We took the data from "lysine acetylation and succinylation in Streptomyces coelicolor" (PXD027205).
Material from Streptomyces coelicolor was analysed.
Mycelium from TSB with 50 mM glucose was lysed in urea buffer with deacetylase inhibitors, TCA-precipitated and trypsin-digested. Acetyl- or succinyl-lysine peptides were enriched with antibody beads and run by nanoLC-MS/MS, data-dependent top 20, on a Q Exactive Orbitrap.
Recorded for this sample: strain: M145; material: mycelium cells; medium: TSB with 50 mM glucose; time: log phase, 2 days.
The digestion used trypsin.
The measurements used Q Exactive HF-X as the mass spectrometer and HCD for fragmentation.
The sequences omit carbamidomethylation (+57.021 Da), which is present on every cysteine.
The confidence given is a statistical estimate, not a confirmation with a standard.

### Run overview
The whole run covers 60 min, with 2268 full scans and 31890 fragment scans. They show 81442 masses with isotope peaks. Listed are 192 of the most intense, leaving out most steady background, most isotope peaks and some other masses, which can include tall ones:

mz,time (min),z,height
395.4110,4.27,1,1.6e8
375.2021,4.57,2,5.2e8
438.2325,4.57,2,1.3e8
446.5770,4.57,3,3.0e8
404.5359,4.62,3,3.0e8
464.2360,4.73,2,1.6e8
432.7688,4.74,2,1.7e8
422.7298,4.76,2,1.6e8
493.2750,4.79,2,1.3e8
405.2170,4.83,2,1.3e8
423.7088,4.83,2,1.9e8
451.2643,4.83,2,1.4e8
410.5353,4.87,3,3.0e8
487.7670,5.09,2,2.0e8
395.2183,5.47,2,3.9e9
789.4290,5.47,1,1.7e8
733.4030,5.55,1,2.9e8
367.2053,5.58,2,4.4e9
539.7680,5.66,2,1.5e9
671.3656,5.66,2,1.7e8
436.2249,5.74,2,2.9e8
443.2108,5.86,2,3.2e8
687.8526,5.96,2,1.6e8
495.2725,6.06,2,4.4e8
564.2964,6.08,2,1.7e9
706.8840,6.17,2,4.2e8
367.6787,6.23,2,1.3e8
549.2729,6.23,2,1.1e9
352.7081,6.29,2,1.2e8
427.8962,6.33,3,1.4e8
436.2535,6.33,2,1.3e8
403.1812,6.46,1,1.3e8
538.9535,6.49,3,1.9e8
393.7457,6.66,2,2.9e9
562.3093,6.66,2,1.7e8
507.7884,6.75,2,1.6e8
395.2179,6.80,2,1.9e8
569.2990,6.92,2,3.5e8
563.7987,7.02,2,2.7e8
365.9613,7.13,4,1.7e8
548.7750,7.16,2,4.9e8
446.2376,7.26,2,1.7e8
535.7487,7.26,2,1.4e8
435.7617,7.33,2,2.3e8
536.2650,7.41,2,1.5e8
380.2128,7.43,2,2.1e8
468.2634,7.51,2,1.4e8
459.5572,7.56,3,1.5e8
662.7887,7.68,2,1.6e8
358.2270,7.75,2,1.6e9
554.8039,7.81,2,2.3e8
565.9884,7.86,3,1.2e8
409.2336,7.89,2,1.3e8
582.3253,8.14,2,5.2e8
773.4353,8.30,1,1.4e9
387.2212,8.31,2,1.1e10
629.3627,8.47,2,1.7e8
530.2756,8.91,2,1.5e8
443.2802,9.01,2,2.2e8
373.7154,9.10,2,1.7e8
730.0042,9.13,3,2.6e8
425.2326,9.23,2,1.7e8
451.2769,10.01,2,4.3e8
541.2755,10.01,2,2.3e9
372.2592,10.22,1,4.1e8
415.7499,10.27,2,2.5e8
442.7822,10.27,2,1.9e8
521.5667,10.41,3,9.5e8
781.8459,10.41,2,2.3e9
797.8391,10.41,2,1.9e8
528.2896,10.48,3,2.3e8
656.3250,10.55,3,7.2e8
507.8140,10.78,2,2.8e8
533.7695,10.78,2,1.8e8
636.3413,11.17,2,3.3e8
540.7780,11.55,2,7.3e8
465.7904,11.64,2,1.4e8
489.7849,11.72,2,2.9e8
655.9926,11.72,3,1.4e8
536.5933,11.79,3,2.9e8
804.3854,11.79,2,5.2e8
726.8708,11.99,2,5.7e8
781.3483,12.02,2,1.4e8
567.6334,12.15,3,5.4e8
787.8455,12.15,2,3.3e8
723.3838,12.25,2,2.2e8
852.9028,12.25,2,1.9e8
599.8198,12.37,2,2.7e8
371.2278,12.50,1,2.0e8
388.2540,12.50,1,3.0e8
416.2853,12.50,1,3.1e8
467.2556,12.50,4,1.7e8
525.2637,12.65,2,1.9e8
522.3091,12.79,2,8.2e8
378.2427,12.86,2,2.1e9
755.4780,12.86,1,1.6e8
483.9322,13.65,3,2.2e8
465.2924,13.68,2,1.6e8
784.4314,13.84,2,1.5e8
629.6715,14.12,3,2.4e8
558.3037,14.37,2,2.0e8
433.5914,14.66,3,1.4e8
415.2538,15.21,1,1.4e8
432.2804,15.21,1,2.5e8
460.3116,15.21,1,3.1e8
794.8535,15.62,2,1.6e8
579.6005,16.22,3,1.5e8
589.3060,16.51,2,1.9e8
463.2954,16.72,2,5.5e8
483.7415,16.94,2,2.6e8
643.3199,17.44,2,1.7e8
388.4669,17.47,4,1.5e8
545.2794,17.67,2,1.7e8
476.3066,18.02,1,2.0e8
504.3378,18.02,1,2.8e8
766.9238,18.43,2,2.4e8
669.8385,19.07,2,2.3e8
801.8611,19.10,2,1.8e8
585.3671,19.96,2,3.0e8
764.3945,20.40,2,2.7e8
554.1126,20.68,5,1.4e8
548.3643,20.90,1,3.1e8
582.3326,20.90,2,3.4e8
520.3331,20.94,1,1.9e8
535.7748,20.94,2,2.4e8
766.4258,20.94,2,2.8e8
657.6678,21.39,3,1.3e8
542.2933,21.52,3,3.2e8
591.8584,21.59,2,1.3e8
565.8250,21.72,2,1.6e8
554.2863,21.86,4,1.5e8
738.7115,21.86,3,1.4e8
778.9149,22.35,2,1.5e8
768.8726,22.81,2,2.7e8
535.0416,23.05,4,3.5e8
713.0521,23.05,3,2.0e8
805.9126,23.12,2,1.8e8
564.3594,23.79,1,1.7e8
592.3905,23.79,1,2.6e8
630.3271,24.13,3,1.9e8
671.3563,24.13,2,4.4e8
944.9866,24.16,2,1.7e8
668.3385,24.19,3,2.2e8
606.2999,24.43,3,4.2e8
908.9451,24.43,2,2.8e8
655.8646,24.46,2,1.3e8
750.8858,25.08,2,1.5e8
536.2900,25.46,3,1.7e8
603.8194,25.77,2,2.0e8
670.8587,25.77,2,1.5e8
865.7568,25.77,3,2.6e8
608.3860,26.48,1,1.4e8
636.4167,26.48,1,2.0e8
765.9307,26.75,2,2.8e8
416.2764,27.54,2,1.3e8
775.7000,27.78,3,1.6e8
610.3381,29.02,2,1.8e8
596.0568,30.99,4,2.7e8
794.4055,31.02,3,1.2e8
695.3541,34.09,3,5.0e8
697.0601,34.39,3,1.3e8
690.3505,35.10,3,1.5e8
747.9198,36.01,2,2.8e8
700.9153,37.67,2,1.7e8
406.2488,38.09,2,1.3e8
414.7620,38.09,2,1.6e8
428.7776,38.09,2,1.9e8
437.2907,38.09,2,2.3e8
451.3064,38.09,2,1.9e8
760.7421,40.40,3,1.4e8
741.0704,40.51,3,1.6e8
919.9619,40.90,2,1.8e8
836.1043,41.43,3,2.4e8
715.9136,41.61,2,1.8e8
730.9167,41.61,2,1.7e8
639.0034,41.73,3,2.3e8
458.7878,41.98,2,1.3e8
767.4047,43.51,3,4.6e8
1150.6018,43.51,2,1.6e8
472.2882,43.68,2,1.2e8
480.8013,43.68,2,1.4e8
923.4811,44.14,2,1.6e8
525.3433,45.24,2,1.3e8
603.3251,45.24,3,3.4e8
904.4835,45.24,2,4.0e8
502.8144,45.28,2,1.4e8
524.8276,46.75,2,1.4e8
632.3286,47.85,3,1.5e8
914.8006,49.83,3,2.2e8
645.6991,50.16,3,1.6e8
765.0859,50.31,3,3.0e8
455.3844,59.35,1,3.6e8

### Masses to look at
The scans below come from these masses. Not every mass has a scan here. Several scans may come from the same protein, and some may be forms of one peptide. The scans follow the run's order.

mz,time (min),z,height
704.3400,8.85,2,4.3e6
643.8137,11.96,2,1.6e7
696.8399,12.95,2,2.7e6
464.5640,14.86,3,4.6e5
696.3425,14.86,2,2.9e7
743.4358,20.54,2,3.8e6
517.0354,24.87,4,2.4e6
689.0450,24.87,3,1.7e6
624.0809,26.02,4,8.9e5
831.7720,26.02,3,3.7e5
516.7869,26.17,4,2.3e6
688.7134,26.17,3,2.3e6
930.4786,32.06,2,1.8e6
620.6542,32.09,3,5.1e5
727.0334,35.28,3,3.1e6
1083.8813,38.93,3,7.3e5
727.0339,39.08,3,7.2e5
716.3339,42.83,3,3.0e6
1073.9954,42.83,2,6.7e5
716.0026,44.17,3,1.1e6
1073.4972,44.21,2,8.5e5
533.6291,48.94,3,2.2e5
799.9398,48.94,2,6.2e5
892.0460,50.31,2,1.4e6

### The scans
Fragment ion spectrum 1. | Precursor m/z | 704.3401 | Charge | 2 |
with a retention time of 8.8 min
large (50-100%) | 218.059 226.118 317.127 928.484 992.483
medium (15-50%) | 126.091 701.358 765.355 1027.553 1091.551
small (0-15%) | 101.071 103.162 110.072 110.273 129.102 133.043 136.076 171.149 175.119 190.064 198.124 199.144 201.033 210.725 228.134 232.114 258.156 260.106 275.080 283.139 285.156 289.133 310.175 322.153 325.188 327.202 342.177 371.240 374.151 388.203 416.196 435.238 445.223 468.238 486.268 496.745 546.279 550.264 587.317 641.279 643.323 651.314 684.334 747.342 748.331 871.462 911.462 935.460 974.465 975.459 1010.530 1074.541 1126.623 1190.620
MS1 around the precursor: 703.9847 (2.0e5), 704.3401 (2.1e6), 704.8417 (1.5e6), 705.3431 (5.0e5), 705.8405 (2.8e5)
Fragment annotation:
y1 +R: 175.119
y2 +M[+15.9949]: 322.153
y3 +I: 435.238
y4 +D: 550.264
y5 +T: 651.314
y6 +N: 765.355
y7 +K[+42.0106]: 935.460
y7²⁺: 468.238
y8 +G: 992.483
y8²⁺: 496.745
y9 +V: 1091.551
y9²⁺: 546.279
y10 +V: 1190.620
b2 +GC: 218.059
b3 +V: 317.127
b4 +V: 416.196
b6 +GK[+42.0106]: 643.323
y2-CH4SO: 258.156
y3-CH4SO: 371.240
y4-CH4SO: 486.268
y5-CH4SO: 587.317
y6-CH4SO: 701.358
y6-H2O: 747.342
y6-NH3: 748.331
y7-CH4SO: 871.462
y8-CH4SO: 928.484
y8-H2O: 974.465
y8-NH3: 975.459
y9-CH4SO: 1027.553
y10-CH4SO: 1126.623
a2: 190.064
a3: 289.133
a4: 388.203
int. VV-CO: 171.149
int. VV: 199.144
int. GK[+42.0106]: 228.134
int. CV: 260.106
int. K[+42.0106]N: 285.156
int. VGK[+42.0106]: 327.202
int. GK[+42.0106]N: 342.177
K(ac)-NH3 immonium: 126.091
C(cam) immonium: 133.043
Best match: GCVVGK[+42.0106]NTDIM[+15.9949]R
Assignment confidence: 99%
Source protein: Mannose-1-phosphate guanyltransferase (SCO1388, Q9KZP4)

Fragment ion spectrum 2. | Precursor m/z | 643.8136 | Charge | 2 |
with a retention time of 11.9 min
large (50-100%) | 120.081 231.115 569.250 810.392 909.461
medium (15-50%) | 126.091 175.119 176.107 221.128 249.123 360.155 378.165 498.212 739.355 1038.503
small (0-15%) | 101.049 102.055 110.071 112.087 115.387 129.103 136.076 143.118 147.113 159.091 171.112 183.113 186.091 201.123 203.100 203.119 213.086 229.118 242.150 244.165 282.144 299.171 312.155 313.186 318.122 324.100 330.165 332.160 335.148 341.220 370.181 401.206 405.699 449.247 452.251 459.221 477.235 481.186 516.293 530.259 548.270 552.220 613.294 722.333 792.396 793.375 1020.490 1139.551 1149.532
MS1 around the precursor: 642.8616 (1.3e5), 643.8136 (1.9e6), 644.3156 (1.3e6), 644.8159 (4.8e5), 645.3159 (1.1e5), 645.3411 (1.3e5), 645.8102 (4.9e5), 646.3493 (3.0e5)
Fragment annotation:
y1 +R: 175.119
y2 +C: 335.148
y3 +Y: 498.212
y4 +A: 569.250
y5 +K[+42.0106]: 739.355
y5²⁺: 370.181
y6 +A: 810.392
y6²⁺: 405.699
y7 +V: 909.461
y8 +E: 1038.503
y9 +T: 1139.551
b2 +FT: 249.123
b3 +E: 378.165
b4 +V: 477.235
b5 +A: 548.270
y2-NH3: 318.122
y3-NH3: 481.186
y4-NH3: 552.220
y5-NH3: 722.333
y8-H2O: 1020.490
b2-H2O: 231.115
b3-H2O: 360.155
b4-H2O: 459.221
b5-H2O: 530.259
a2: 221.128
int. VA: 171.112
int. EV-CO: 201.123
int. EV: 229.118
int. AK[+42.0106]: 242.150
int. TEV-H2O: 312.155
int. AK[+42.0106]A: 313.186
int. YC: 324.100
int. TEV: 330.165
int. VAK[+42.0106]: 341.220
int. TEVA: 401.206
E immonium: 102.055
R-NH3 immonium: 112.087
F immonium: 120.081
K(ac)-NH3 immonium: 126.091
Y immonium: 136.076
K(ac) immonium: 143.118
Best match: FTEVAK[+42.0106]AYCR
Assignment confidence: 99%
Source protein: Transport associated protein (SCO1903, Q9X9W9)

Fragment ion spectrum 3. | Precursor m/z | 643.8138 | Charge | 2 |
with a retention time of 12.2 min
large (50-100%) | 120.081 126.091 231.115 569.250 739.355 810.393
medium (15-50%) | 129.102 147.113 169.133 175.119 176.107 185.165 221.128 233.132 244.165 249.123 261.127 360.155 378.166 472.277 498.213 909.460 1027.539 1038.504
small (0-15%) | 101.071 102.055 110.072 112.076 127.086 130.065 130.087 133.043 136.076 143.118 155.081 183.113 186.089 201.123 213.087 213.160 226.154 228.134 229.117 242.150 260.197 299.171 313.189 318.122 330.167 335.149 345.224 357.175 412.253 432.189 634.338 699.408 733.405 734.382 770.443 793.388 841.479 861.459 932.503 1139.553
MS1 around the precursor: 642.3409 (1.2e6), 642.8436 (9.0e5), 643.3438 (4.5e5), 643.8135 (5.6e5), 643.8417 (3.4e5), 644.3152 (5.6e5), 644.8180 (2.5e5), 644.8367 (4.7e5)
The same precursor as scan 2 and at about the same time. The peaks in common include that scan's y2, y3, y4, y5, y6, y7, y8 and y9.
Fragment annotation:
y1 +R: 175.119
y2 +C: 335.149
y3 +Y: 498.213
y4 +A: 569.250
y5 +K[+42.0106]: 739.355
y6 +A: 810.393
y7 +V: 909.460
y8 +E: 1038.504
y9 +T: 1139.553
b2 +FT: 249.123
b3 +E: 378.166
y2-NH3: 318.122
b2-H2O: 231.115
b3-H2O: 360.155
a2: 221.128
int. EV-CO: 201.123
int. EV: 229.117
int. AK[+42.0106]: 242.150
int. AK[+42.0106]A: 313.189
int. TEV: 330.167
int. VAK[+42.0106]A: 412.253
E immonium: 102.055
F immonium: 120.081
K(ac)-NH3 immonium: 126.091
C(cam) immonium: 133.043
Y immonium: 136.076
K(ac) immonium: 143.118
Best match: FTEVAK[+42.0106]AYCR
Assignment confidence: 99%
Source protein: Transport associated protein (SCO1903, Q9X9W9)

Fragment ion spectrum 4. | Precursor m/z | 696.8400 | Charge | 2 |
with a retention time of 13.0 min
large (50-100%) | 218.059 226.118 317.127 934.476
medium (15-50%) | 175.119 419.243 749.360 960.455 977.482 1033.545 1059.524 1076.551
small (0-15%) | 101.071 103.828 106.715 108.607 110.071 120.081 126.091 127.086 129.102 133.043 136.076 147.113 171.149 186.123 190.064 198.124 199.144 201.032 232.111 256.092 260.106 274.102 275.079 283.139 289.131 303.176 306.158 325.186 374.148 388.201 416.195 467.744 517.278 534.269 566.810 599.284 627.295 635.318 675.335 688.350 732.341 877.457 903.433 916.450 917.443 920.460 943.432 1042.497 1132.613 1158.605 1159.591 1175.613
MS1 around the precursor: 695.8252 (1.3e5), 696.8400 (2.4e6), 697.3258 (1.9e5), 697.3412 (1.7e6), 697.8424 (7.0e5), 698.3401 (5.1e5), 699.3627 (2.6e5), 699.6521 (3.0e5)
Relative to scan 1, the neutral mass is about 15.00 Da lighter. Recurring here: scan 1's b2, b3, b4 and y1. Moved by the same mass: that scan's y7 to 920.460, y8 to 977.482, y9 to 1076.551, y10 to 1175.613.
Fragment annotation:
y1 +R: 175.119
y2 +M: 306.158
y3 +I: 419.243
y4 +D: 534.269
y5 +T: 635.318
y6 +N: 749.360
y7 +K[+43.0058]: 920.460
y8 +G: 977.482
y9 +V: 1076.551
y10 +V: 1175.613
b2 +GC: 218.059
b3 +V: 317.127
b4 +V: 416.195
y7-NH3: 903.433
y8-NH3: 960.455
y9-NH3: 1059.524
b6-NH3: 627.295
a2: 190.064
a3: 289.131
a4: 388.201
int. VV-CO: 171.149
int. VV: 199.144
int. CV-CO: 232.111
int. CV: 260.106
C(cam) immonium: 133.043
Best match: GCVVGK[+43.0058]NTDIMR
Assignment confidence: 90%
Source protein: Mannose-1-phosphate guanyltransferase (SCO1388, Q9KZP4)

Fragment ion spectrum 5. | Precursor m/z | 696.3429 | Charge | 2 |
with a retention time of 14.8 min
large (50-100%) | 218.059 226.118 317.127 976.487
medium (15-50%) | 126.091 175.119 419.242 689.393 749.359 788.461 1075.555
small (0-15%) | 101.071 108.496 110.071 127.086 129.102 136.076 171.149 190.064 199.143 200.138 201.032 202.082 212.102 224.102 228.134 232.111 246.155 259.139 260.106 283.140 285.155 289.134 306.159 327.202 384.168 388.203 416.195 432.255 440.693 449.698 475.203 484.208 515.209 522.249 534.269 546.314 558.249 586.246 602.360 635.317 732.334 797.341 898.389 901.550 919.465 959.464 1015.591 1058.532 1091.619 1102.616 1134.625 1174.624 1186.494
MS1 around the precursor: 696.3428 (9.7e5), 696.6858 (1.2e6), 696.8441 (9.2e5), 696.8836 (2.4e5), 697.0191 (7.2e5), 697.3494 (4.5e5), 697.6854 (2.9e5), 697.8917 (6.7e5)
Against scan 1, this peptide measures about 15.99 Da lighter. Shared peaks include scan 1's b2, b3, b4 and y1. Moved by the same mass: scan 1's y2 to 306.159, y3 to 419.242, y4 to 534.269, y5 to 635.317, y6 to 749.359.
Fragment annotation:
y1 +R: 175.119
y2 +M: 306.159
y3 +I: 419.242
y4 +D: 534.269
y5 +T: 635.317
y6 +N: 749.359
y7 +K[+42.0106]: 919.465
y8 +G: 976.487
y9 +V: 1075.555
y10 +V: 1174.624
b2 +GC: 218.059
b3 +V: 317.127
b4 +V: 416.195
y6-NH3: 732.334
y8-NH3: 959.464
y9-NH3: 1058.532
a2: 190.064
a3: 289.134
a4: 388.203
int. VV-CO: 171.149
int. VV: 199.143
int. GK[+42.0106]-CO: 200.138
int. GK[+42.0106]: 228.134
int. CV-CO: 232.111
int. CV: 260.106
int. K[+42.0106]N: 285.155
int. VGK[+42.0106]: 327.202
K(ac)-NH3 immonium: 126.091
Best match: GCVVGK[+42.0106]NTDIMR
Assignment confidence: 99%
Source protein: Mannose-1-phosphate guanyltransferase (SCO1388, Q9KZP4)

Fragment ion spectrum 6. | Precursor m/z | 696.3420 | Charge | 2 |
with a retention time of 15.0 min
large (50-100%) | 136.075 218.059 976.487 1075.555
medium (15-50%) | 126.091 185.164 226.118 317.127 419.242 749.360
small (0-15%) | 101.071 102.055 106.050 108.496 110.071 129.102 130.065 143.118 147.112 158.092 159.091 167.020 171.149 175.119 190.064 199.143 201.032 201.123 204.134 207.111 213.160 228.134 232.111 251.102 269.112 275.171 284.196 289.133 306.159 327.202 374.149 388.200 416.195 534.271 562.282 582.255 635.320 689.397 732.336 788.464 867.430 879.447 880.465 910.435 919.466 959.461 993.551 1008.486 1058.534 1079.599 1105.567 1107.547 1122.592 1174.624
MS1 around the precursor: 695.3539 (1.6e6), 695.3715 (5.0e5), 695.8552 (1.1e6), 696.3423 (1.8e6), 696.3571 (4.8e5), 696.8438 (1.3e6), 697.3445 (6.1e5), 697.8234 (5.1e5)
The same precursor as scan 5 and at about the same time. The peaks in common include that scan's y3, y4, y5, y6, y7, y8, y9 and y10.
Fragment annotation:
y1 +R: 175.119
y2 +M: 306.159
y3 +I: 419.242
y4 +D: 534.271
y5 +T: 635.320
y6 +N: 749.360
y7 +K[+42.0106]: 919.466
y8 +G: 976.487
y9 +V: 1075.555
y10 +V: 1174.624
b2 +GC: 218.059
b3 +V: 317.127
b4 +V: 416.195
y1-NH3: 158.092
y6-NH3: 732.336
y8-NH3: 959.461
y9-NH3: 1058.534
a2: 190.064
a3: 289.133
a4: 388.200
int. VV-CO: 171.149
int. VV: 199.143
int. GK[+42.0106]: 228.134
int. VGK[+42.0106]: 327.202
K(ac)-NH3 immonium: 126.091
K(ac) immonium: 143.118
Best match: GCVVGK[+42.0106]NTDIMR
Assignment confidence: 99%
Source protein: Mannose-1-phosphate guanyltransferase (SCO1388, Q9KZP4)

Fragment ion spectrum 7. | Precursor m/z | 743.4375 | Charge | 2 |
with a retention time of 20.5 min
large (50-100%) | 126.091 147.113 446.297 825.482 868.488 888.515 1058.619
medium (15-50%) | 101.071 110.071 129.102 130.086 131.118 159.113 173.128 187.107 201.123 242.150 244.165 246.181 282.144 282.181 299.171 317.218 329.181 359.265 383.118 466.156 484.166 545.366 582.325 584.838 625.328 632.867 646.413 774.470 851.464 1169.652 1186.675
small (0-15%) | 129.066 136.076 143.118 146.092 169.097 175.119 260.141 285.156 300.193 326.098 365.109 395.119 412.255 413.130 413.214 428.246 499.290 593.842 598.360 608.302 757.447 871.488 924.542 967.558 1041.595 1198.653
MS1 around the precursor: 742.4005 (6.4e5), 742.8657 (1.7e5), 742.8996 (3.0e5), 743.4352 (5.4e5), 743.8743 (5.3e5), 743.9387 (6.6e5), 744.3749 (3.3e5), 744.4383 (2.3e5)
Fragment annotation:
y1 +K: 147.113
y2 +V: 246.181
y3 +L: 359.265
y4 +S: 446.297
y5 +V: 545.366
y6 +T: 646.413
y7 +Q: 774.470
y8 +N: 888.515
y9 +K[+42.0106]: 1058.619
y10 +Q: 1186.675
y10²⁺: 593.842
b2 +VS: 187.107
b3 +L: 300.193
b4 +Q: 428.246
b5 +K[+42.0106]: 598.360
y1-H2O: 129.102
y1-NH3: 130.086
y7-NH3: 757.447
y8-NH3: 871.488
y9-NH3: 1041.595
y10-NH3: 1169.652
y10-H2O²⁺: 584.838
b2-H2O: 169.097
b3-H2O: 282.181
a2: 159.113
int. SL-CO: 173.128
int. SL: 201.123
int. LQ: 242.150
int. K[+42.0106]N: 285.156
int. QK[+42.0106]: 299.171
int. SLQ: 329.181
int. LQK[+42.0106]: 412.255
int. QK[+42.0106]N: 413.214
int. SLQK[+42.0106]: 499.290
Q immonium: 101.071
K(ac)-NH3 immonium: 126.091
K(ac) immonium: 143.118
Best match: VSLQK[+42.0106]NQTVSLVK
Assignment confidence: 99%
Source protein: Transport associated protein (SCO1903, Q9X9W9)

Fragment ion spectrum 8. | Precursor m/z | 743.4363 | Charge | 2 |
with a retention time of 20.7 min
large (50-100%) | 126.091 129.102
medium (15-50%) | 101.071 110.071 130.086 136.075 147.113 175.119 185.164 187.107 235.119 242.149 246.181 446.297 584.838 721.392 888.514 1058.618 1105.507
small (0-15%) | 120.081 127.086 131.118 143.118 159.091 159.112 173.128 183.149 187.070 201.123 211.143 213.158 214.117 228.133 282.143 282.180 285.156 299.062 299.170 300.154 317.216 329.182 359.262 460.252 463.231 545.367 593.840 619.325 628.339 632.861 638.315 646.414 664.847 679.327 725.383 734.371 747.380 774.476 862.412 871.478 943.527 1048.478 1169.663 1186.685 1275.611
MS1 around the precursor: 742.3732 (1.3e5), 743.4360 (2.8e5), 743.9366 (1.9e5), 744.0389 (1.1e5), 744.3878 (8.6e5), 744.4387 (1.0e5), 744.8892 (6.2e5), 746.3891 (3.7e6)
Same precursor as scan 7 and at about the same time. The peaks in common include scan 7's y4, y5, y6, y7, y8, y9, y10 and y10²⁺.
Fragment annotation:
y1 +K: 147.113
y2 +V: 246.181
y3 +L: 359.262
y4 +S: 446.297
y5 +V: 545.367
y6 +T: 646.414
y7 +Q: 774.476
y8 +N: 888.514
y9 +K[+42.0106]: 1058.618
y10 +Q: 1186.685
y10²⁺: 593.840
b2 +VS: 187.107
y1-H2O: 129.102
y1-NH3: 130.086
y8-NH3: 871.478
y10-NH3: 1169.663
y10-H2O²⁺: 584.838
b3-H2O: 282.180
a2: 159.112
int. SLQ: 329.182
Q immonium: 101.071
K(ac)-NH3 immonium: 126.091
K(ac) immonium: 143.118
Best match: VSLQK[+42.0106]NQTVSLVK
Assignment confidence: 99%
Source protein: Transport associated protein (SCO1903, Q9X9W9)

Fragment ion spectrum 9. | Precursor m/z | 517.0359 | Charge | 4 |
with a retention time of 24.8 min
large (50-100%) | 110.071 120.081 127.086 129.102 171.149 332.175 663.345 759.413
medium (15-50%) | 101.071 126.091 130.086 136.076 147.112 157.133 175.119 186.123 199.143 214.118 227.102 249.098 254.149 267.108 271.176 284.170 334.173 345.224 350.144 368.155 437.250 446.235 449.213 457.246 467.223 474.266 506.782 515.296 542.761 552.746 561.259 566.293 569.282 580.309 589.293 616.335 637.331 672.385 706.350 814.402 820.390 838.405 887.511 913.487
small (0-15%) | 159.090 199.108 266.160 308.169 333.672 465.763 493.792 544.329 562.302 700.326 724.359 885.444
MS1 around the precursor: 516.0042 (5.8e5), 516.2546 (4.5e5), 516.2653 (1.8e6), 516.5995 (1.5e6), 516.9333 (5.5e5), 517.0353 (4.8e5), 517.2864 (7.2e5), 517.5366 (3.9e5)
Fragment annotation:
y1 +K: 147.112
y2 +H: 284.170
y4 +FL: 544.329
y6 +GA: 672.385
y7 +S: 759.413
y8²⁺ +K[+43.0058]: 465.763
y9²⁺ +V: 515.296
b2 +EH: 267.108
b3 +T: 368.155
b4 +V: 467.223
b5 +I: 580.309
b6 +G: 637.331
b7 +S: 724.359
b8 +N: 838.405
y1-H2O: 129.102
y1-NH3: 130.086
y2-H2O: 266.160
y8-NH3: 913.487
y8-NH3²⁺: 457.246
y9-NH3²⁺: 506.782
b2-H2O: 249.098
b3-H2O: 350.144
b4-H2O: 449.213
b5-H2O: 562.302
b7-H2O: 706.350
b8-H2O: 820.390
int. VV-CO: 171.149
int. NV-CO: 186.123
int. VV: 199.143
int. NV: 214.118
int. VK[+43.0058]: 271.176
H immonium: 110.071
F immonium: 120.081
Best match: EHTVIGSNVVVK[+43.0058]SGAFLHK
Assignment confidence: 85%
Competing matches: another sequence or form (prob. 15%)
Source protein: Mannose-1-phosphate guanyltransferase (SCO1388, Q9KZP4)

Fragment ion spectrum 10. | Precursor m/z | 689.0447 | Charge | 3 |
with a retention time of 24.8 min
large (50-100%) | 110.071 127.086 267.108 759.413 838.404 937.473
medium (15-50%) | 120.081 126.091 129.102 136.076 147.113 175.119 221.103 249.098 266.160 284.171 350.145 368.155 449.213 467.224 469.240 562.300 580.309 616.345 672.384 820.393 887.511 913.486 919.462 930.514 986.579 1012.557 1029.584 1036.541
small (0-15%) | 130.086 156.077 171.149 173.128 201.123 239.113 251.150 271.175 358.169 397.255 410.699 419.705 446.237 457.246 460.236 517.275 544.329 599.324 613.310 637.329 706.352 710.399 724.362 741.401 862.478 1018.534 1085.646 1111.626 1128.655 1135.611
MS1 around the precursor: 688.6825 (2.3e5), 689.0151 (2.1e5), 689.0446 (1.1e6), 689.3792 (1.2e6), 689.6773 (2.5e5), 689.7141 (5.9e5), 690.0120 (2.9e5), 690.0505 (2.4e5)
The same neutral mass as scan 9, in a different charge state and at about the same time. The peaks in common include scan 9's b6, b7, b8, y1, y2, y4, y6 and y7.
Fragment annotation:
y1 +K: 147.113
y2 +H: 284.171
y3 +L: 397.255
y4 +F: 544.329
y6 +GA: 672.384
y7 +S: 759.413
y8 +K[+43.0058]: 930.514
y9 +V: 1029.584
y10 +V: 1128.655
b2 +EH: 267.108
b3 +T: 368.155
b4 +V: 467.224
b5 +I: 580.309
b6 +G: 637.329
b7 +S: 724.362
b8 +N: 838.404
b8²⁺: 419.705
b9 +V: 937.473
b9²⁺: 469.240
b10 +V: 1036.541
b11 +V: 1135.611
y1-H2O: 129.102
y1-NH3: 130.086
y2-H2O: 266.160
y7-H2O: 741.401
y8-NH3: 913.486
y8-NH3²⁺: 457.246
y9-NH3: 1012.557
y10-NH3: 1111.626
b2-H2O: 249.098
b3-H2O: 350.145
b4-H2O: 449.213
b5-H2O: 562.300
b7-H2O: 706.352
b8-H2O: 820.393
b8-H2O²⁺: 410.699
b9-H2O: 919.462
b9-H2O²⁺: 460.236
b10-H2O: 1018.534
a2: 239.113
int. TV-CO: 173.128
int. TV: 201.123
int. LH: 251.150
int. VK[+43.0058]: 271.175
int. GSNV: 358.169
H immonium: 110.071
F immonium: 120.081
Best match: EHTVIGSNVVVK[+43.0058]SGAFLHK
Assignment confidence: 90%
Source protein: Mannose-1-phosphate guanyltransferase (SCO1388, Q9KZP4)

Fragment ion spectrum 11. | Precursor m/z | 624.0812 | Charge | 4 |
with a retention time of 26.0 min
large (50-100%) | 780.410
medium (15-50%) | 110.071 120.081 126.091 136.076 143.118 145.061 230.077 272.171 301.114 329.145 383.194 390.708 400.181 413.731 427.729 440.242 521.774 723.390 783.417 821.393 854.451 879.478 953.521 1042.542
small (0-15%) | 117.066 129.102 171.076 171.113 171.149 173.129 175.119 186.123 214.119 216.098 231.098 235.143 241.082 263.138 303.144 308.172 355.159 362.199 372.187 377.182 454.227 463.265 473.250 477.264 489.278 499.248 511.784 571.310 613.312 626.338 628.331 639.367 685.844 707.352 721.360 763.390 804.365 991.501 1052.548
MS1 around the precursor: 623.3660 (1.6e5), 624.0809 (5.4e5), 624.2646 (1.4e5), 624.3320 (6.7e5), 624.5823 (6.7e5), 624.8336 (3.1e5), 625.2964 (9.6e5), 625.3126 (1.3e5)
Fragment annotation:
y1 +R: 175.119
y4 +SNL: 489.278
y5 +H: 626.338
y6 +P: 723.390
y6²⁺: 362.199
y7 +G: 780.410
y7²⁺: 390.708
y8 +V: 879.478
y8²⁺: 440.242
y9 +Y: 1042.542
y9²⁺: 521.774
y10²⁺ +V: 571.310
y11²⁺ +N: 628.331
y12²⁺ +D: 685.844
y13²⁺ +A: 721.360
b2 +SG: 145.061
b3 +A: 216.098
b6 +FLH: 613.312
b7 +K[+42.0106]: 783.417
b8 +A: 854.451
b8²⁺: 427.729
b9 +V: 953.521
b9²⁺: 477.264
y7-NH3: 763.390
a2: 117.066
int. AV: 171.113
int. NV-CO: 186.123
int. NV: 214.119
int. DN: 230.077
int. VY-CO: 235.143
int. VY: 263.138
int. ADN: 301.114
int. HK[+42.0106]: 308.172
int. DNV: 329.145
int. NVY: 377.182
int. VADN: 400.181
H immonium: 110.071
F immonium: 120.081
K(ac)-NH3 immonium: 126.091
Y immonium: 136.076
K(ac) immonium: 143.118
Best match: SGAFLHK[+42.0106]AVVADNVYVGPHSNLR
Assignment confidence: 99%
Source protein: Mannose-1-phosphate guanyltransferase (SCO1388, Q9KZP4)

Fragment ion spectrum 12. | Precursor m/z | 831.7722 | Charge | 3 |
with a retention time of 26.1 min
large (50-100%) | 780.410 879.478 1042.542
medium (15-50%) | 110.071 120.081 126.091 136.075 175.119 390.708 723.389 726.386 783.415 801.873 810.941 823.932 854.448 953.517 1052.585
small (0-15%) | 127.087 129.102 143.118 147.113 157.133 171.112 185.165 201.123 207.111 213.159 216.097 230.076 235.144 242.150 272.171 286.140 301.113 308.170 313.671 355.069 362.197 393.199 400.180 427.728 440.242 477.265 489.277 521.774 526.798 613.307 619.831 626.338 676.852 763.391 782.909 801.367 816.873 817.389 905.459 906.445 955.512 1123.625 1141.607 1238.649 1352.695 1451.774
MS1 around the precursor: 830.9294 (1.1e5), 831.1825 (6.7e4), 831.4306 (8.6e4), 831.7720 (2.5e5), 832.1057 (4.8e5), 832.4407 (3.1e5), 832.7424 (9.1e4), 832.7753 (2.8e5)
The same neutral mass as scan 11, at another charge and at about the same time. Shared peaks include that scan's y6, y6²⁺, y7, y7²⁺, y8, y8²⁺, y9 and y9²⁺.
Fragment annotation:
y1 +R: 175.119
y4 +SNL: 489.277
y5 +H: 626.338
y5²⁺: 313.671
y6 +P: 723.389
y6²⁺: 362.197
y7 +G: 780.410
y7²⁺: 390.708
y8 +V: 879.478
y8²⁺: 440.242
y9 +Y: 1042.542
y9²⁺: 521.774
y10 +V: 1141.607
b3 +SGA: 216.097
b6 +FLH: 613.307
b7 +K[+42.0106]: 783.415
b8 +A: 854.448
b8²⁺: 427.728
b9 +V: 953.517
b9²⁺: 477.265
b10 +V: 1052.585
b10²⁺: 526.798
b11 +A: 1123.625
b12 +D: 1238.649
b12²⁺: 619.831
b13 +N: 1352.695
b13²⁺: 676.852
b14 +V: 1451.774
b14²⁺: 726.386
y7-NH3: 763.391
int. AV: 171.112
int. DN: 230.076
int. K[+42.0106]A: 242.150
int. VAD: 286.140
int. ADN: 301.113
int. HK[+42.0106]: 308.170
int. VADN: 400.180
H immonium: 110.071
F immonium: 120.081
K(ac)-NH3 immonium: 126.091
Y immonium: 136.075
K(ac) immonium: 143.118
Best match: SGAFLHK[+42.0106]AVVADNVYVGPHSNLR
Assignment confidence: 99%
Source protein: Mannose-1-phosphate guanyltransferase (SCO1388, Q9KZP4)

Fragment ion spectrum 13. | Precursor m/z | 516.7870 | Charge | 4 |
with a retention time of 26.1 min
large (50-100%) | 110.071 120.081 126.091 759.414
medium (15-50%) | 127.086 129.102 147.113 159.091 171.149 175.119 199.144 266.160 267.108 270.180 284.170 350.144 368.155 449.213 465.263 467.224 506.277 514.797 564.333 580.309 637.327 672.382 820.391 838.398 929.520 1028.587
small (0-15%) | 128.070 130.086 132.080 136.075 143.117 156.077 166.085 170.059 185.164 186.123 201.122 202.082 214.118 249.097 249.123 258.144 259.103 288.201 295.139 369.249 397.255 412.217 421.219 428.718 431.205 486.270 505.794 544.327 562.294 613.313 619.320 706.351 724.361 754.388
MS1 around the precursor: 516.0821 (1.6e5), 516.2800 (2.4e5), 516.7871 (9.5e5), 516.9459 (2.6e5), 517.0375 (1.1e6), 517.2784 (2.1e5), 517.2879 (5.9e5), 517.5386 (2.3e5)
Compared with scan 10, this peptide measures about 0.99 Da lighter. Shared peaks include scan 10's b7, b8, y1, y2, y3, y4, y6 and y7. Moved by the same mass: scan 10's y8 to 929.520, y9 to 1028.587.
Fragment annotation:
y1 +K: 147.113
y2 +H: 284.170
y3 +L: 397.255
y4 +F: 544.327
y6 +GA: 672.382
y7 +S: 759.414
y8 +K[+42.0106]: 929.520
y8²⁺: 465.263
y9 +V: 1028.587
y9²⁺: 514.797
y10²⁺ +V: 564.333
b2 +EH: 267.108
b3 +T: 368.155
b4 +V: 467.224
b5 +I: 580.309
b6 +G: 637.327
b7 +S: 724.361
b8 +N: 838.398
y1-H2O: 129.102
y1-NH3: 130.086
y2-H2O: 266.160
y9-H2O²⁺: 505.794
b2-H2O: 249.097
b3-H2O: 350.144
b4-H2O: 449.213
b5-H2O: 562.294
b6-H2O: 619.320
b7-H2O: 706.351
b8-H2O: 820.391
int. VV-CO: 171.149
int. NV-CO: 186.123
int. VV: 199.144
int. TV: 201.122
int. SN: 202.082
int. NV: 214.118
int. K[+42.0106]S: 258.144
int. GSN: 259.103
int. VK[+42.0106]: 270.180
int. VVK[+42.0106]: 369.249
H immonium: 110.071
F immonium: 120.081
K(ac)-NH3 immonium: 126.091
K(ac) immonium: 143.117
Best match: EHTVIGSNVVVK[+42.0106]SGAFLHK
Assignment confidence: 99%
Source protein: Mannose-1-phosphate guanyltransferase (SCO1388, Q9KZP4)

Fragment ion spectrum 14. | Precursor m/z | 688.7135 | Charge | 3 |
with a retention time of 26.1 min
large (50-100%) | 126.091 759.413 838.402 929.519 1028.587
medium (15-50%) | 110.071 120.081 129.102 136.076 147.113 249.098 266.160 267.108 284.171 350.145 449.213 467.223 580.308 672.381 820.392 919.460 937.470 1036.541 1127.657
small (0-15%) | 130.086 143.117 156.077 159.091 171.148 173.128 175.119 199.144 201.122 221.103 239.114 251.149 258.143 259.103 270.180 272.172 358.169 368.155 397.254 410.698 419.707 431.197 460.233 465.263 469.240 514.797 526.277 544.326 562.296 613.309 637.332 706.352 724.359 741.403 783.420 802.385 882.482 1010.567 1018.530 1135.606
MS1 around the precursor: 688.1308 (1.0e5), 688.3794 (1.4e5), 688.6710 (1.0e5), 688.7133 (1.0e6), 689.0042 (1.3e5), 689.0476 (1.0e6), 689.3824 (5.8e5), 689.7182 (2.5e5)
Same neutral mass as scan 13, in a different charge state and at about the same time. The peaks in common include scan 13's y3, y4, y6, y7, y8, y8²⁺, y9 and y9²⁺.
Fragment annotation:
y1 +K: 147.113
y2 +H: 284.171
y3 +L: 397.254
y4 +F: 544.326
y6 +GA: 672.381
y7 +S: 759.413
y8 +K[+42.0106]: 929.519
y8²⁺: 465.263
y9 +V: 1028.587
y9²⁺: 514.797
y10 +V: 1127.657
b2 +EH: 267.108
b3 +T: 368.155
b4 +V: 467.223
b5 +I: 580.308
b6 +G: 637.332
b7 +S: 724.359
b8 +N: 838.402
b8²⁺: 419.707
b9 +V: 937.470
b9²⁺: 469.240
b10 +V: 1036.541
b11 +V: 1135.606
y1-H2O: 129.102
y1-NH3: 130.086
y2-H2O: 266.160
y7-H2O: 741.403
y9-H2O: 1010.567
b2-H2O: 249.098
b3-H2O: 350.145
b4-H2O: 449.213
b5-H2O: 562.296
b7-H2O: 706.352
b8-H2O: 820.392
b8-H2O²⁺: 410.698
b9-H2O: 919.460
b9-H2O²⁺: 460.233
b10-H2O: 1018.530
a2: 239.114
int. VV-CO: 171.148
int. TV-CO: 173.128
int. VV: 199.144
int. TV: 201.122
int. LH: 251.149
int. K[+42.0106]S: 258.143
int. GSN: 259.103
int. VK[+42.0106]: 270.180
int. GSNV: 358.169
H immonium: 110.071
F immonium: 120.081
K(ac)-NH3 immonium: 126.091
K(ac) immonium: 143.117
Best match: EHTVIGSNVVVK[+42.0106]SGAFLHK
Assignment confidence: 99%
Source protein: Mannose-1-phosphate guanyltransferase (SCO1388, Q9KZP4)

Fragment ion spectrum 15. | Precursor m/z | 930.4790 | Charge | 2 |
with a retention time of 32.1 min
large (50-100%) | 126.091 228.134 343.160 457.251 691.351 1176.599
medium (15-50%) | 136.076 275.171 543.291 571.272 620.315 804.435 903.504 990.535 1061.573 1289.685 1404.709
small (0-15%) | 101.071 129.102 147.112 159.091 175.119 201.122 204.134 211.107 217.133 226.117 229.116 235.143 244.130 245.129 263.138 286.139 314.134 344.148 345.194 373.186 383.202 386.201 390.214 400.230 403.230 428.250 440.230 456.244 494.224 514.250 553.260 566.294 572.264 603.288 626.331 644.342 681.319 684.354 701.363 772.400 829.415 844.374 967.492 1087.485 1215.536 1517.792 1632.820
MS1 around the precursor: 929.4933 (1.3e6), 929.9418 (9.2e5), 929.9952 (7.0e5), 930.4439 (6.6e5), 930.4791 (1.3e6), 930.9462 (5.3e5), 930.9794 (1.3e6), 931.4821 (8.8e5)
Fragment annotation:
y1 +R: 175.119
y3 +PQ: 400.230
y4 +G: 457.251
y5 +Y: 620.315
y6 +A: 691.351
y7 +I: 804.435
y8 +V: 903.504
y9 +S: 990.535
y10 +A: 1061.573
y11 +D: 1176.599
y12 +L: 1289.685
y13 +D: 1404.709
y14 +I: 1517.792
y15 +D: 1632.820
b2 +GK[+42.0106]: 228.134
b3 +D: 343.160
b4 +I: 456.244
b5 +D: 571.272
b6 +L: 684.354
y3-NH3: 383.202
y5-NH3: 603.288
b2-NH3: 211.107
b5-H2O: 553.260
a4: 428.250
int. DI-CO: 201.122
int. PQ: 226.117
int. DI: 229.116
int. K[+42.0106]D: 286.139
int. K[+42.0106]DID: 514.250
Q immonium: 101.071
K(ac)-NH3 immonium: 126.091
Y immonium: 136.076
Best match: GK[+42.0106]DIDLDASVIAYGPQR
Assignment confidence: 99%
Source protein: Transport associated protein (SCO1903, Q9X9W9)

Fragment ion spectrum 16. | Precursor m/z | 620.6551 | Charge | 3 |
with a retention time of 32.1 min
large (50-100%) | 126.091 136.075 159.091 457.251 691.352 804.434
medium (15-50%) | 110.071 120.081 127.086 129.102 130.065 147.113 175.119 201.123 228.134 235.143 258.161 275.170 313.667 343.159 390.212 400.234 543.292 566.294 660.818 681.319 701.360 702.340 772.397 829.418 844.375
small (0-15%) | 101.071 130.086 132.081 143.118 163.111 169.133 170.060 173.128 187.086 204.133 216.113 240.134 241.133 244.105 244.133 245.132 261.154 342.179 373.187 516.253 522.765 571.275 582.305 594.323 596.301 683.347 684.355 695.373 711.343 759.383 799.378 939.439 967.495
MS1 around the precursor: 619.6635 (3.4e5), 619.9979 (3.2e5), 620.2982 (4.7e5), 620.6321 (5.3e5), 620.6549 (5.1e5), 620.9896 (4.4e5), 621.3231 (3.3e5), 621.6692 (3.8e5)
Same neutral mass as scan 15, in a different charge state and at about the same time. Recurring here: scan 15's b3, b5, b6, y1, y3, y4, y6 and y7.
Fragment annotation:
y1 +R: 175.119
y3 +PQ: 400.234
y4 +G: 457.251
y6 +AY: 691.352
y7 +I: 804.434
b2 +GK[+42.0106]: 228.134
b3 +D: 343.159
b5 +ID: 571.275
b6 +L: 684.355
b7 +D: 799.378
b9-H2O: 939.439
Q immonium: 101.071
K(ac)-NH3 immonium: 126.091
Y immonium: 136.075
K(ac) immonium: 143.118
Best match: GK[+42.0106]DIDLDASVIAYGPQR
Assignment confidence: 99%
Source protein: Transport associated protein (SCO1903, Q9X9W9)

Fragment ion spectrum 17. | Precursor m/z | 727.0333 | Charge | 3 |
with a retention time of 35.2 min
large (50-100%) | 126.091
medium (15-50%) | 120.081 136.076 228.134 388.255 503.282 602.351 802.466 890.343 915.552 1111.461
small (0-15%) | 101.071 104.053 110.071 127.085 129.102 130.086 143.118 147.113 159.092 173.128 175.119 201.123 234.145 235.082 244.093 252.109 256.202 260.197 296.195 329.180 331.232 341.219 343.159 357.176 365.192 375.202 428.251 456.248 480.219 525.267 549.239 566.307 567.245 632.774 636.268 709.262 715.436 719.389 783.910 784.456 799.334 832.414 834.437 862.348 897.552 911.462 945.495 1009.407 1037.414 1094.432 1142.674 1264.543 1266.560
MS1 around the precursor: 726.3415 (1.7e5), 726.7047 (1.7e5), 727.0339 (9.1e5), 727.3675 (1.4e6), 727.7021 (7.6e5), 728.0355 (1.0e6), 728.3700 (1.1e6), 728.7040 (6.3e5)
Fragment annotation:
y1 +K: 147.113
y2 +I: 260.197
y3 +A: 331.232
y4 +G: 388.255
y5 +N[+0.9840]: 503.282
y6 +V: 602.351
y7 +I: 715.436
y8 +S: 802.466
y9 +L: 915.552
y11 +GK[+42.0106]: 1142.674
b2 +NH: 252.109
b3 +I: 365.192
b4 +D: 480.219
b7 +SCY: 890.343
b8 +F: 1037.414
b9 +G: 1094.432
b10 +K[+42.0106]: 1264.543
b10²⁺: 632.774
y1-H2O: 129.102
y1-NH3: 130.086
y8-H2O: 784.456
b2-NH3: 235.082
b5-H2O: 549.239
a7: 862.348
int. LS-CO: 173.128
int. LS: 201.123
int. GK[+42.0106]: 228.134
int. N[+0.9840]GA: 244.093
int. GK[+42.0106]L: 341.219
int. VN[+0.9840]GA: 343.159
int. N[+0.9840]GAI: 357.176
int. FGK[+42.0106]: 375.202
int. GK[+42.0106]LS: 428.251
H immonium: 110.071
F immonium: 120.081
K(ac)-NH3 immonium: 126.091
Y immonium: 136.076
K(ac) immonium: 143.118
Best match: NHIDSCYFGK[+42.0106]LSIVN[+0.9840]GAIK
Assignment confidence: 90%
Source protein: Transport associated protein (SCO1903, Q9X9W9)

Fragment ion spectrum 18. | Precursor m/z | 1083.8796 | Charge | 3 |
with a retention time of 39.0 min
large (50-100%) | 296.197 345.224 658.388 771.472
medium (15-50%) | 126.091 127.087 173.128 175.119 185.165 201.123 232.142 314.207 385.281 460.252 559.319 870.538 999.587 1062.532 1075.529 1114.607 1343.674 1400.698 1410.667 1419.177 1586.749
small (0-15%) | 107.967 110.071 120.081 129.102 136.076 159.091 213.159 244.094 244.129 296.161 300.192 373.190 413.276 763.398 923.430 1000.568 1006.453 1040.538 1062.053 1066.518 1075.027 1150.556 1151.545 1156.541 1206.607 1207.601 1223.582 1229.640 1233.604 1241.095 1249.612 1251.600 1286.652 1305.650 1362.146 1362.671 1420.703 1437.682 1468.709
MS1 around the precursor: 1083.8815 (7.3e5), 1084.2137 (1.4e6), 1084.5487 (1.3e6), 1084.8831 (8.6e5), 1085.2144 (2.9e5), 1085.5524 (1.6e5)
Fragment annotation:
y1 +R: 175.119
y2 +G: 232.142
y3 +L: 345.224
y4 +D: 460.252
y5 +V: 559.319
y6 +V: 658.388
y7 +I: 771.472
y8 +V: 870.538
y9 +E: 999.587
y10 +D: 1114.607
y11 +D: 1229.640
y12 +G: 1286.652
y13 +G: 1343.674
y14 +G: 1400.698
y16 +GE: 1586.749
y27²⁺: 1362.146
y28²⁺ +N: 1419.177
y29²⁺ +V: 1468.709
b2 +LS: 201.123
b3 +I: 314.207
b4 +V: 413.276
y28-NH3²⁺: 1410.667
b3-H2O: 296.197
a2: 173.128
a4: 385.281
int. IV-CO: 185.165
int. IV: 213.159
int. GEG: 244.094
int. SIV: 300.192
H immonium: 110.071
Best match: LSIVNGAIK[+43.0058]HSGDNLTGEGGGDDEVIVVDLGR
Assignment confidence: 85%
Competing matches: another sequence or form (prob. 15%)
Source protein: Transport associated protein (SCO1903, Q9X9W9)

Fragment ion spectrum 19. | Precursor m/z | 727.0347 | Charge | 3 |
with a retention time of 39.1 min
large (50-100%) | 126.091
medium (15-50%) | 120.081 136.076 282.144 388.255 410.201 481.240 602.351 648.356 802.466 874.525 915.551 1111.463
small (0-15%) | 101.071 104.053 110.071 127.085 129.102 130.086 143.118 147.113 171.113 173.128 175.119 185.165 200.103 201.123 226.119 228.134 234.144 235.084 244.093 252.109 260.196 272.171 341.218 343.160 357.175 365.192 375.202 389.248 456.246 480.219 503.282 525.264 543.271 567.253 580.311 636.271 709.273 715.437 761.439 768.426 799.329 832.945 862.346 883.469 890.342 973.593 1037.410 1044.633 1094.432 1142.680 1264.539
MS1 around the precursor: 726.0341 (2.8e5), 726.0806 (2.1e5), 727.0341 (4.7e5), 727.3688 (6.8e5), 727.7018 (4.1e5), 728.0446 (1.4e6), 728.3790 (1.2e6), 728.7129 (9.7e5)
Same precursor as scan 17, but 4 min later. Recurring here: that scan's y2, y4, y5, y6, y7, y8, y9 and y11.
Fragment annotation:
y1 +K: 147.113
y2 +I: 260.196
y4 +GA: 388.255
y5 +N[+0.9840]: 503.282
y6 +V: 602.351
y7 +I: 715.437
y8 +S: 802.466
y9 +L: 915.551
y11 +GK[+42.0106]: 1142.680
b2 +NH: 252.109
b3 +I: 365.192
b4 +D: 480.219
b5 +S: 567.253
b7 +CY: 890.342
b8 +F: 1037.410
b9 +G: 1094.432
b10 +K[+42.0106]: 1264.539
y1-H2O: 129.102
y1-NH3: 130.086
b2-NH3: 235.084
b6-H2O: 709.273
a7: 862.346
int. LS-CO: 173.128
int. LS: 201.123
int. GK[+42.0106]: 228.134
int. N[+0.9840]GA: 244.093
int. GK[+42.0106]L: 341.218
int. VN[+0.9840]GA: 343.160
int. N[+0.9840]GAI: 357.175
int. FGK[+42.0106]: 375.202
H immonium: 110.071
F immonium: 120.081
K(ac)-NH3 immonium: 126.091
Y immonium: 136.076
K(ac) immonium: 143.118
Best match: NHIDSCYFGK[+42.0106]LSIVN[+0.9840]GAIK
Assignment confidence: 90%
Source protein: Transport associated protein (SCO1903, Q9X9W9)

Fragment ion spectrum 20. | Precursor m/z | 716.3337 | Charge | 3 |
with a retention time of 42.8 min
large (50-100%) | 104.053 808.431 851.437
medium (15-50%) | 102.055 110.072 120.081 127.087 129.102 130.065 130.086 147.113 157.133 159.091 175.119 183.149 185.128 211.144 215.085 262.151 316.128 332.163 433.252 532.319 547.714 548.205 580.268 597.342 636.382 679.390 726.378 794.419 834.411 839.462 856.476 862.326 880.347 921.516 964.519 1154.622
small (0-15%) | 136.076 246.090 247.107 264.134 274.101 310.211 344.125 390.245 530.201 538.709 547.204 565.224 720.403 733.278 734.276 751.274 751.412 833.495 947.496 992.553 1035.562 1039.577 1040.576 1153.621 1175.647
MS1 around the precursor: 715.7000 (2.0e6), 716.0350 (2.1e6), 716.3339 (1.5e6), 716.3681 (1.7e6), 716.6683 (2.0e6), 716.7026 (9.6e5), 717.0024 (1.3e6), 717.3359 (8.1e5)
Fragment annotation:
y1 +R: 175.119
y2 +S: 262.151
y3 +K[+43.0058]: 433.252
y4 +V: 532.319
y5 +F: 679.390
y6 +D: 794.419
y7 +G: 851.437
y8 +I: 964.519
y9 +A: 1035.562
b5: 565.224
b7 +WE: 880.347
y7-NH3: 834.411
y8-NH3: 947.496
b5-NH3: 548.205
b6-NH3: 734.276
a2: 264.134
int. AI-CO: 157.133
int. AI: 185.128
int. SGE: 274.101
int. EW: 316.128
E immonium: 102.055
M immonium: 104.053
F immonium: 120.081
Y immonium: 136.076
W immonium: 159.091
Best match: QYSGEWEMTAIGDFVK[+43.0058]SR
Assignment confidence: 90%
Source protein: Transport associated protein (SCO1903, Q9X9W9)

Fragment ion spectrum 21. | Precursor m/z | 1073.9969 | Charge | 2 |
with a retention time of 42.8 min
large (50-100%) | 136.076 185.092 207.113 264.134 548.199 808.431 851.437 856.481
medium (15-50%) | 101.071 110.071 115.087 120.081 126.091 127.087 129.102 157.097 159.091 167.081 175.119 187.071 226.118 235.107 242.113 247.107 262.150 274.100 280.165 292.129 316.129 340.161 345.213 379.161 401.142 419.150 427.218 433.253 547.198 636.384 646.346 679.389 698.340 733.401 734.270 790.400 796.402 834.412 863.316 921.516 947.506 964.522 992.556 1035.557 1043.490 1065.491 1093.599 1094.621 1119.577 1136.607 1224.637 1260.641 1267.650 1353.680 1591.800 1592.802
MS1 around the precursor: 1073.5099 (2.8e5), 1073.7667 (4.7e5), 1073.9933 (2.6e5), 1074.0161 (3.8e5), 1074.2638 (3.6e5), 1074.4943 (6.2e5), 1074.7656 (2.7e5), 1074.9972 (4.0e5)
Same neutral mass as scan 20, at another charge and at about the same time. Recurring here: that scan's y1, y2, y3, y5, y7, y8 and y9.
Fragment annotation:
y1 +R: 175.119
y2 +S: 262.150
y3 +K[+43.0058]: 433.253
y5 +FV: 679.389
y7 +GD: 851.437
y8 +I: 964.522
y9 +A: 1035.557
y10 +T: 1136.607
y11 +M: 1267.650
b2 +QY: 292.129
b3 +S: 379.161
y7-NH3: 834.412
y10-NH3: 1119.577
b5-NH3: 548.199
b7-NH3: 863.316
a1: 101.071
a2: 264.134
prec-NH3²⁺: 1065.491
int. GE: 187.071
int. EW: 316.129
F immonium: 120.081
Y immonium: 136.076
W immonium: 159.091
Best match: QYSGEWEMTAIGDFVK[+43.0058]SR
Assignment confidence: 90%
Source protein: Transport associated protein (SCO1903, Q9X9W9)

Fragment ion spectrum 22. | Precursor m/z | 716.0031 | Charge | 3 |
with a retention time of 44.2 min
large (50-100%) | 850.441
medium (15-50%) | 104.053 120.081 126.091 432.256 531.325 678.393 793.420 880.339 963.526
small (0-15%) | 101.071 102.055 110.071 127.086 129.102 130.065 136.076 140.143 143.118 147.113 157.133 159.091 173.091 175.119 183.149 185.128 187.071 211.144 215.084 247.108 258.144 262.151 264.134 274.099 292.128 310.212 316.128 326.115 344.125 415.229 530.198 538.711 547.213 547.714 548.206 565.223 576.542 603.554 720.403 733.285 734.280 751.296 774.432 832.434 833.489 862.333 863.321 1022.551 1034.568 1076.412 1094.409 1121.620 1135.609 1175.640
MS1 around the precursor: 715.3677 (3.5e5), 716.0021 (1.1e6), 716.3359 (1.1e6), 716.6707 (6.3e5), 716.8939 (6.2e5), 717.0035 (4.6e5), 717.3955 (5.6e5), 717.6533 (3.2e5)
Compared with scan 21, this peptide measures about 0.99 Da lighter. The peaks in common include scan 21's b2, y1 and y2. Shifted by that mass: scan 21's y3 to 432.256, y5 to 678.393, y7 to 850.441, y8 to 963.526, y9 to 1034.568.
Fragment annotation:
y1 +R: 175.119
y2 +S: 262.151
y3 +K[+42.0106]: 432.256
y4 +V: 531.325
y5 +F: 678.393
y6 +D: 793.420
y7 +G: 850.441
y8 +I: 963.526
y9 +A: 1034.568
y10 +T: 1135.609
b2 +QY: 292.128
b5 +SGE: 565.223
b7 +WE: 880.339
y3-NH3: 415.229
y7-H2O: 832.434
b5-H2O: 547.213
b6-NH3: 734.280
b7-H2O: 862.333
b7-NH3: 863.321
a1: 101.071
a2: 264.134
int. AI-CO: 157.133
int. TA: 173.091
int. AI: 185.128
int. GE: 187.071
int. K[+42.0106]S: 258.144
int. EW: 316.128
E immonium: 102.055
M immonium: 104.053
F immonium: 120.081
K(ac)-NH3 immonium: 126.091
Y immonium: 136.076
K(ac) immonium: 143.118
W immonium: 159.091
Best match: QYSGEWEMTAIGDFVK[+42.0106]SR
Assignment confidence: 99%
Source protein: Transport associated protein (SCO1903, Q9X9W9)

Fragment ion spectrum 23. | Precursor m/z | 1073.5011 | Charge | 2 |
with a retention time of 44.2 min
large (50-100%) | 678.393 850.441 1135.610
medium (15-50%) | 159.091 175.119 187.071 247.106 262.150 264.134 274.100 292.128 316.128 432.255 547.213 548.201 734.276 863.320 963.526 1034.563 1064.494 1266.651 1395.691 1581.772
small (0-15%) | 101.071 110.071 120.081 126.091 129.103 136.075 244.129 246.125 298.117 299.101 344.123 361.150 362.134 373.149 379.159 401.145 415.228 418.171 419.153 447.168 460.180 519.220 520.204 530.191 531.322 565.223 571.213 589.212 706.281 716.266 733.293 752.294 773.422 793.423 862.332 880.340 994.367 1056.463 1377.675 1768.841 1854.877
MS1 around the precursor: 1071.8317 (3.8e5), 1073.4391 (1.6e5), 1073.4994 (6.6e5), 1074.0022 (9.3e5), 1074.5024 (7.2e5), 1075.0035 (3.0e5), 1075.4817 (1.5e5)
Same neutral mass as scan 22, at another charge and at about the same time. Shared peaks include that scan's y3, y4, y5, y6, y7, y8, y9 and y10.
Fragment annotation:
y1 +R: 175.119
y2 +S: 262.150
y3 +K[+42.0106]: 432.255
y4 +V: 531.322
y5 +F: 678.393
y6 +D: 793.423
y7 +G: 850.441
y8 +I: 963.526
y9 +A: 1034.563
y10 +T: 1135.610
y11 +M: 1266.651
y12 +E: 1395.691
y13 +W: 1581.772
y16 +SGE: 1854.877
b2 +QY: 292.128
b3 +S: 379.159
b5 +GE: 565.223
b7 +WE: 880.340
y3-NH3: 415.228
y12-H2O: 1377.675
b3-H2O: 361.150
b3-NH3: 362.134
b4-H2O: 418.171
b4-NH3: 419.153
b5-H2O: 547.213
b5-NH3: 548.201
b6-H2O: 733.293
b6-NH3: 734.276
b7-H2O: 862.332
b7-NH3: 863.320
b8-NH3: 994.367
a1: 101.071
a2: 264.134
prec-H2O²⁺: 1064.494
int. GE: 187.071
int. EW-H2O: 298.117
int. EW: 316.128
int. GEW: 373.149
int. WEM: 447.168
int. SGEW: 460.180
F immonium: 120.081
K(ac)-NH3 immonium: 126.091
Y immonium: 136.075
W immonium: 159.091
Best match: QYSGEWEMTAIGDFVK[+42.0106]SR
Assignment confidence: 99%
Source protein: Transport associated protein (SCO1903, Q9X9W9)

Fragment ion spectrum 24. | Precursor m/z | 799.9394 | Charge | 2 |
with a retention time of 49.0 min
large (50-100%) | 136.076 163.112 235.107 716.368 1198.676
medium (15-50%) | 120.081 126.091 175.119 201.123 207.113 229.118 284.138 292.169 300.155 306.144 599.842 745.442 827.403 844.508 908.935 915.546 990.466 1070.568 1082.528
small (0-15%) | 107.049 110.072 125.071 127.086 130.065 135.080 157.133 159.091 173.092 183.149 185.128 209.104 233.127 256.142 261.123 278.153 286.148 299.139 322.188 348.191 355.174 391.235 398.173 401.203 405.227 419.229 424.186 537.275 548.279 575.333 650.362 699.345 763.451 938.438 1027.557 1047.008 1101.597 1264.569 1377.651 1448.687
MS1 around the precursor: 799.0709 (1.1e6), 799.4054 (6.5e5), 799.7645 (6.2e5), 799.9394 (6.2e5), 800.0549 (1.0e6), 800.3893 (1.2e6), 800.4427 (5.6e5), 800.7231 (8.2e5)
Fragment annotation:
y1 +R: 175.119
y3 +VM: 405.227
y5 +GL: 575.333
y6 +K[+42.0106]: 745.442
y7 +V: 844.508
y8 +A: 915.546
y10 +PW: 1198.676
y10²⁺: 599.842
y11²⁺ +T: 650.362
b2 +DL: 229.118
b3 +A: 300.155
b4 +T: 401.203
a2: 201.123
int. PWA: 355.174
K(ac)-NH3 immonium: 126.091
W immonium: 159.091
Best match: DLATPWAVK[+42.0106]GLVMR
Assignment confidence: 99%
Source protein: Mannose-1-phosphate guanyltransferase (SCO1388, Q9KZP4)

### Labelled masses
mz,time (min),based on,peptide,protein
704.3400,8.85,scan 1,GCVVGK[+42.0106]NTDIM[+15.9949]R,Mannose-1-phosphate guanyltransferase (Q9KZP4)
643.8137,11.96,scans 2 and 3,FTEVAK[+42.0106]AYCR,Transport associated protein (Q9X9W9)
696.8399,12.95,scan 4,GCVVGK[+43.0058]NTDIMR,Mannose-1-phosphate guanyltransferase (Q9KZP4)
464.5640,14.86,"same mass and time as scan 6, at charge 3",GCVVGK[+42.0106]NTDIMR,Mannose-1-phosphate guanyltransferase (Q9KZP4)
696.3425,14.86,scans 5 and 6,GCVVGK[+42.0106]NTDIMR,Mannose-1-phosphate guanyltransferase (Q9KZP4)
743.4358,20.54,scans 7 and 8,VSLQK[+42.0106]NQTVSLVK,Transport associated protein (Q9X9W9)
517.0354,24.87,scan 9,EHTVIGSNVVVK[+43.0058]SGAFLHK,Mannose-1-phosphate guanyltransferase (Q9KZP4)
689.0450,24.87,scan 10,EHTVIGSNVVVK[+43.0058]SGAFLHK,Mannose-1-phosphate guanyltransferase (Q9KZP4)
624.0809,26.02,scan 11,SGAFLHK[+42.0106]AVVADNVYVGPHSNLR,Mannose-1-phosphate guanyltransferase (Q9KZP4)
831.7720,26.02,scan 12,SGAFLHK[+42.0106]AVVADNVYVGPHSNLR,Mannose-1-phosphate guanyltransferase (Q9KZP4)
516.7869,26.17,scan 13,EHTVIGSNVVVK[+42.0106]SGAFLHK,Mannose-1-phosphate guanyltransferase (Q9KZP4)
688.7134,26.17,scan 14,EHTVIGSNVVVK[+42.0106]SGAFLHK,Mannose-1-phosphate guanyltransferase (Q9KZP4)
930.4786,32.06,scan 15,GK[+42.0106]DIDLDASVIAYGPQR,Transport associated protein (Q9X9W9)
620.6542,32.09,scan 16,GK[+42.0106]DIDLDASVIAYGPQR,Transport associated protein (Q9X9W9)
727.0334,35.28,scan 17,NHIDSCYFGK[+42.0106]LSIVN[+0.9840]GAIK,Transport associated protein (Q9X9W9)
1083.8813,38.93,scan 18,LSIVNGAIK[+43.0058]HSGDNLTGEGGGDDEVIVVDLGR,Transport associated protein (Q9X9W9)
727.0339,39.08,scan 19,NHIDSCYFGK[+42.0106]LSIVN[+0.9840]GAIK,Transport associated protein (Q9X9W9)
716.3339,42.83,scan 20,QYSGEWEMTAIGDFVK[+43.0058]SR,Transport associated protein (Q9X9W9)
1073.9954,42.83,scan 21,QYSGEWEMTAIGDFVK[+43.0058]SR,Transport associated protein (Q9X9W9)
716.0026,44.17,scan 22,QYSGEWEMTAIGDFVK[+42.0106]SR,Transport associated protein (Q9X9W9)
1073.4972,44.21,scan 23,QYSGEWEMTAIGDFVK[+42.0106]SR,Transport associated protein (Q9X9W9)
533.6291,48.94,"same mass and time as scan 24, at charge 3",DLATPWAVK[+42.0106]GLVMR,Mannose-1-phosphate guanyltransferase (Q9KZP4)
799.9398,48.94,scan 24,DLATPWAVK[+42.0106]GLVMR,Mannose-1-phosphate guanyltransferase (Q9KZP4)
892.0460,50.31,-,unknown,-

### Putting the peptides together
- Scans 1, 4, 5, 6, 9, 10, 11, 12, 13, 14 and 24: 4 peptides of Mannose-1-phosphate guanyltransferase (SCO1388, Q9KZP4). These scans cover residues 284-330 and 752-765 of its 831 residues.
- Scans 2, 3, 7, 8, 15, 16, 17, 18, 19, 20, 21, 22 and 23: 6 peptides of Transport associated protein (SCO1903, Q9X9W9). These scans cover residues 217-229, 250-308, 328-337 and 369-386 of its 399 residues.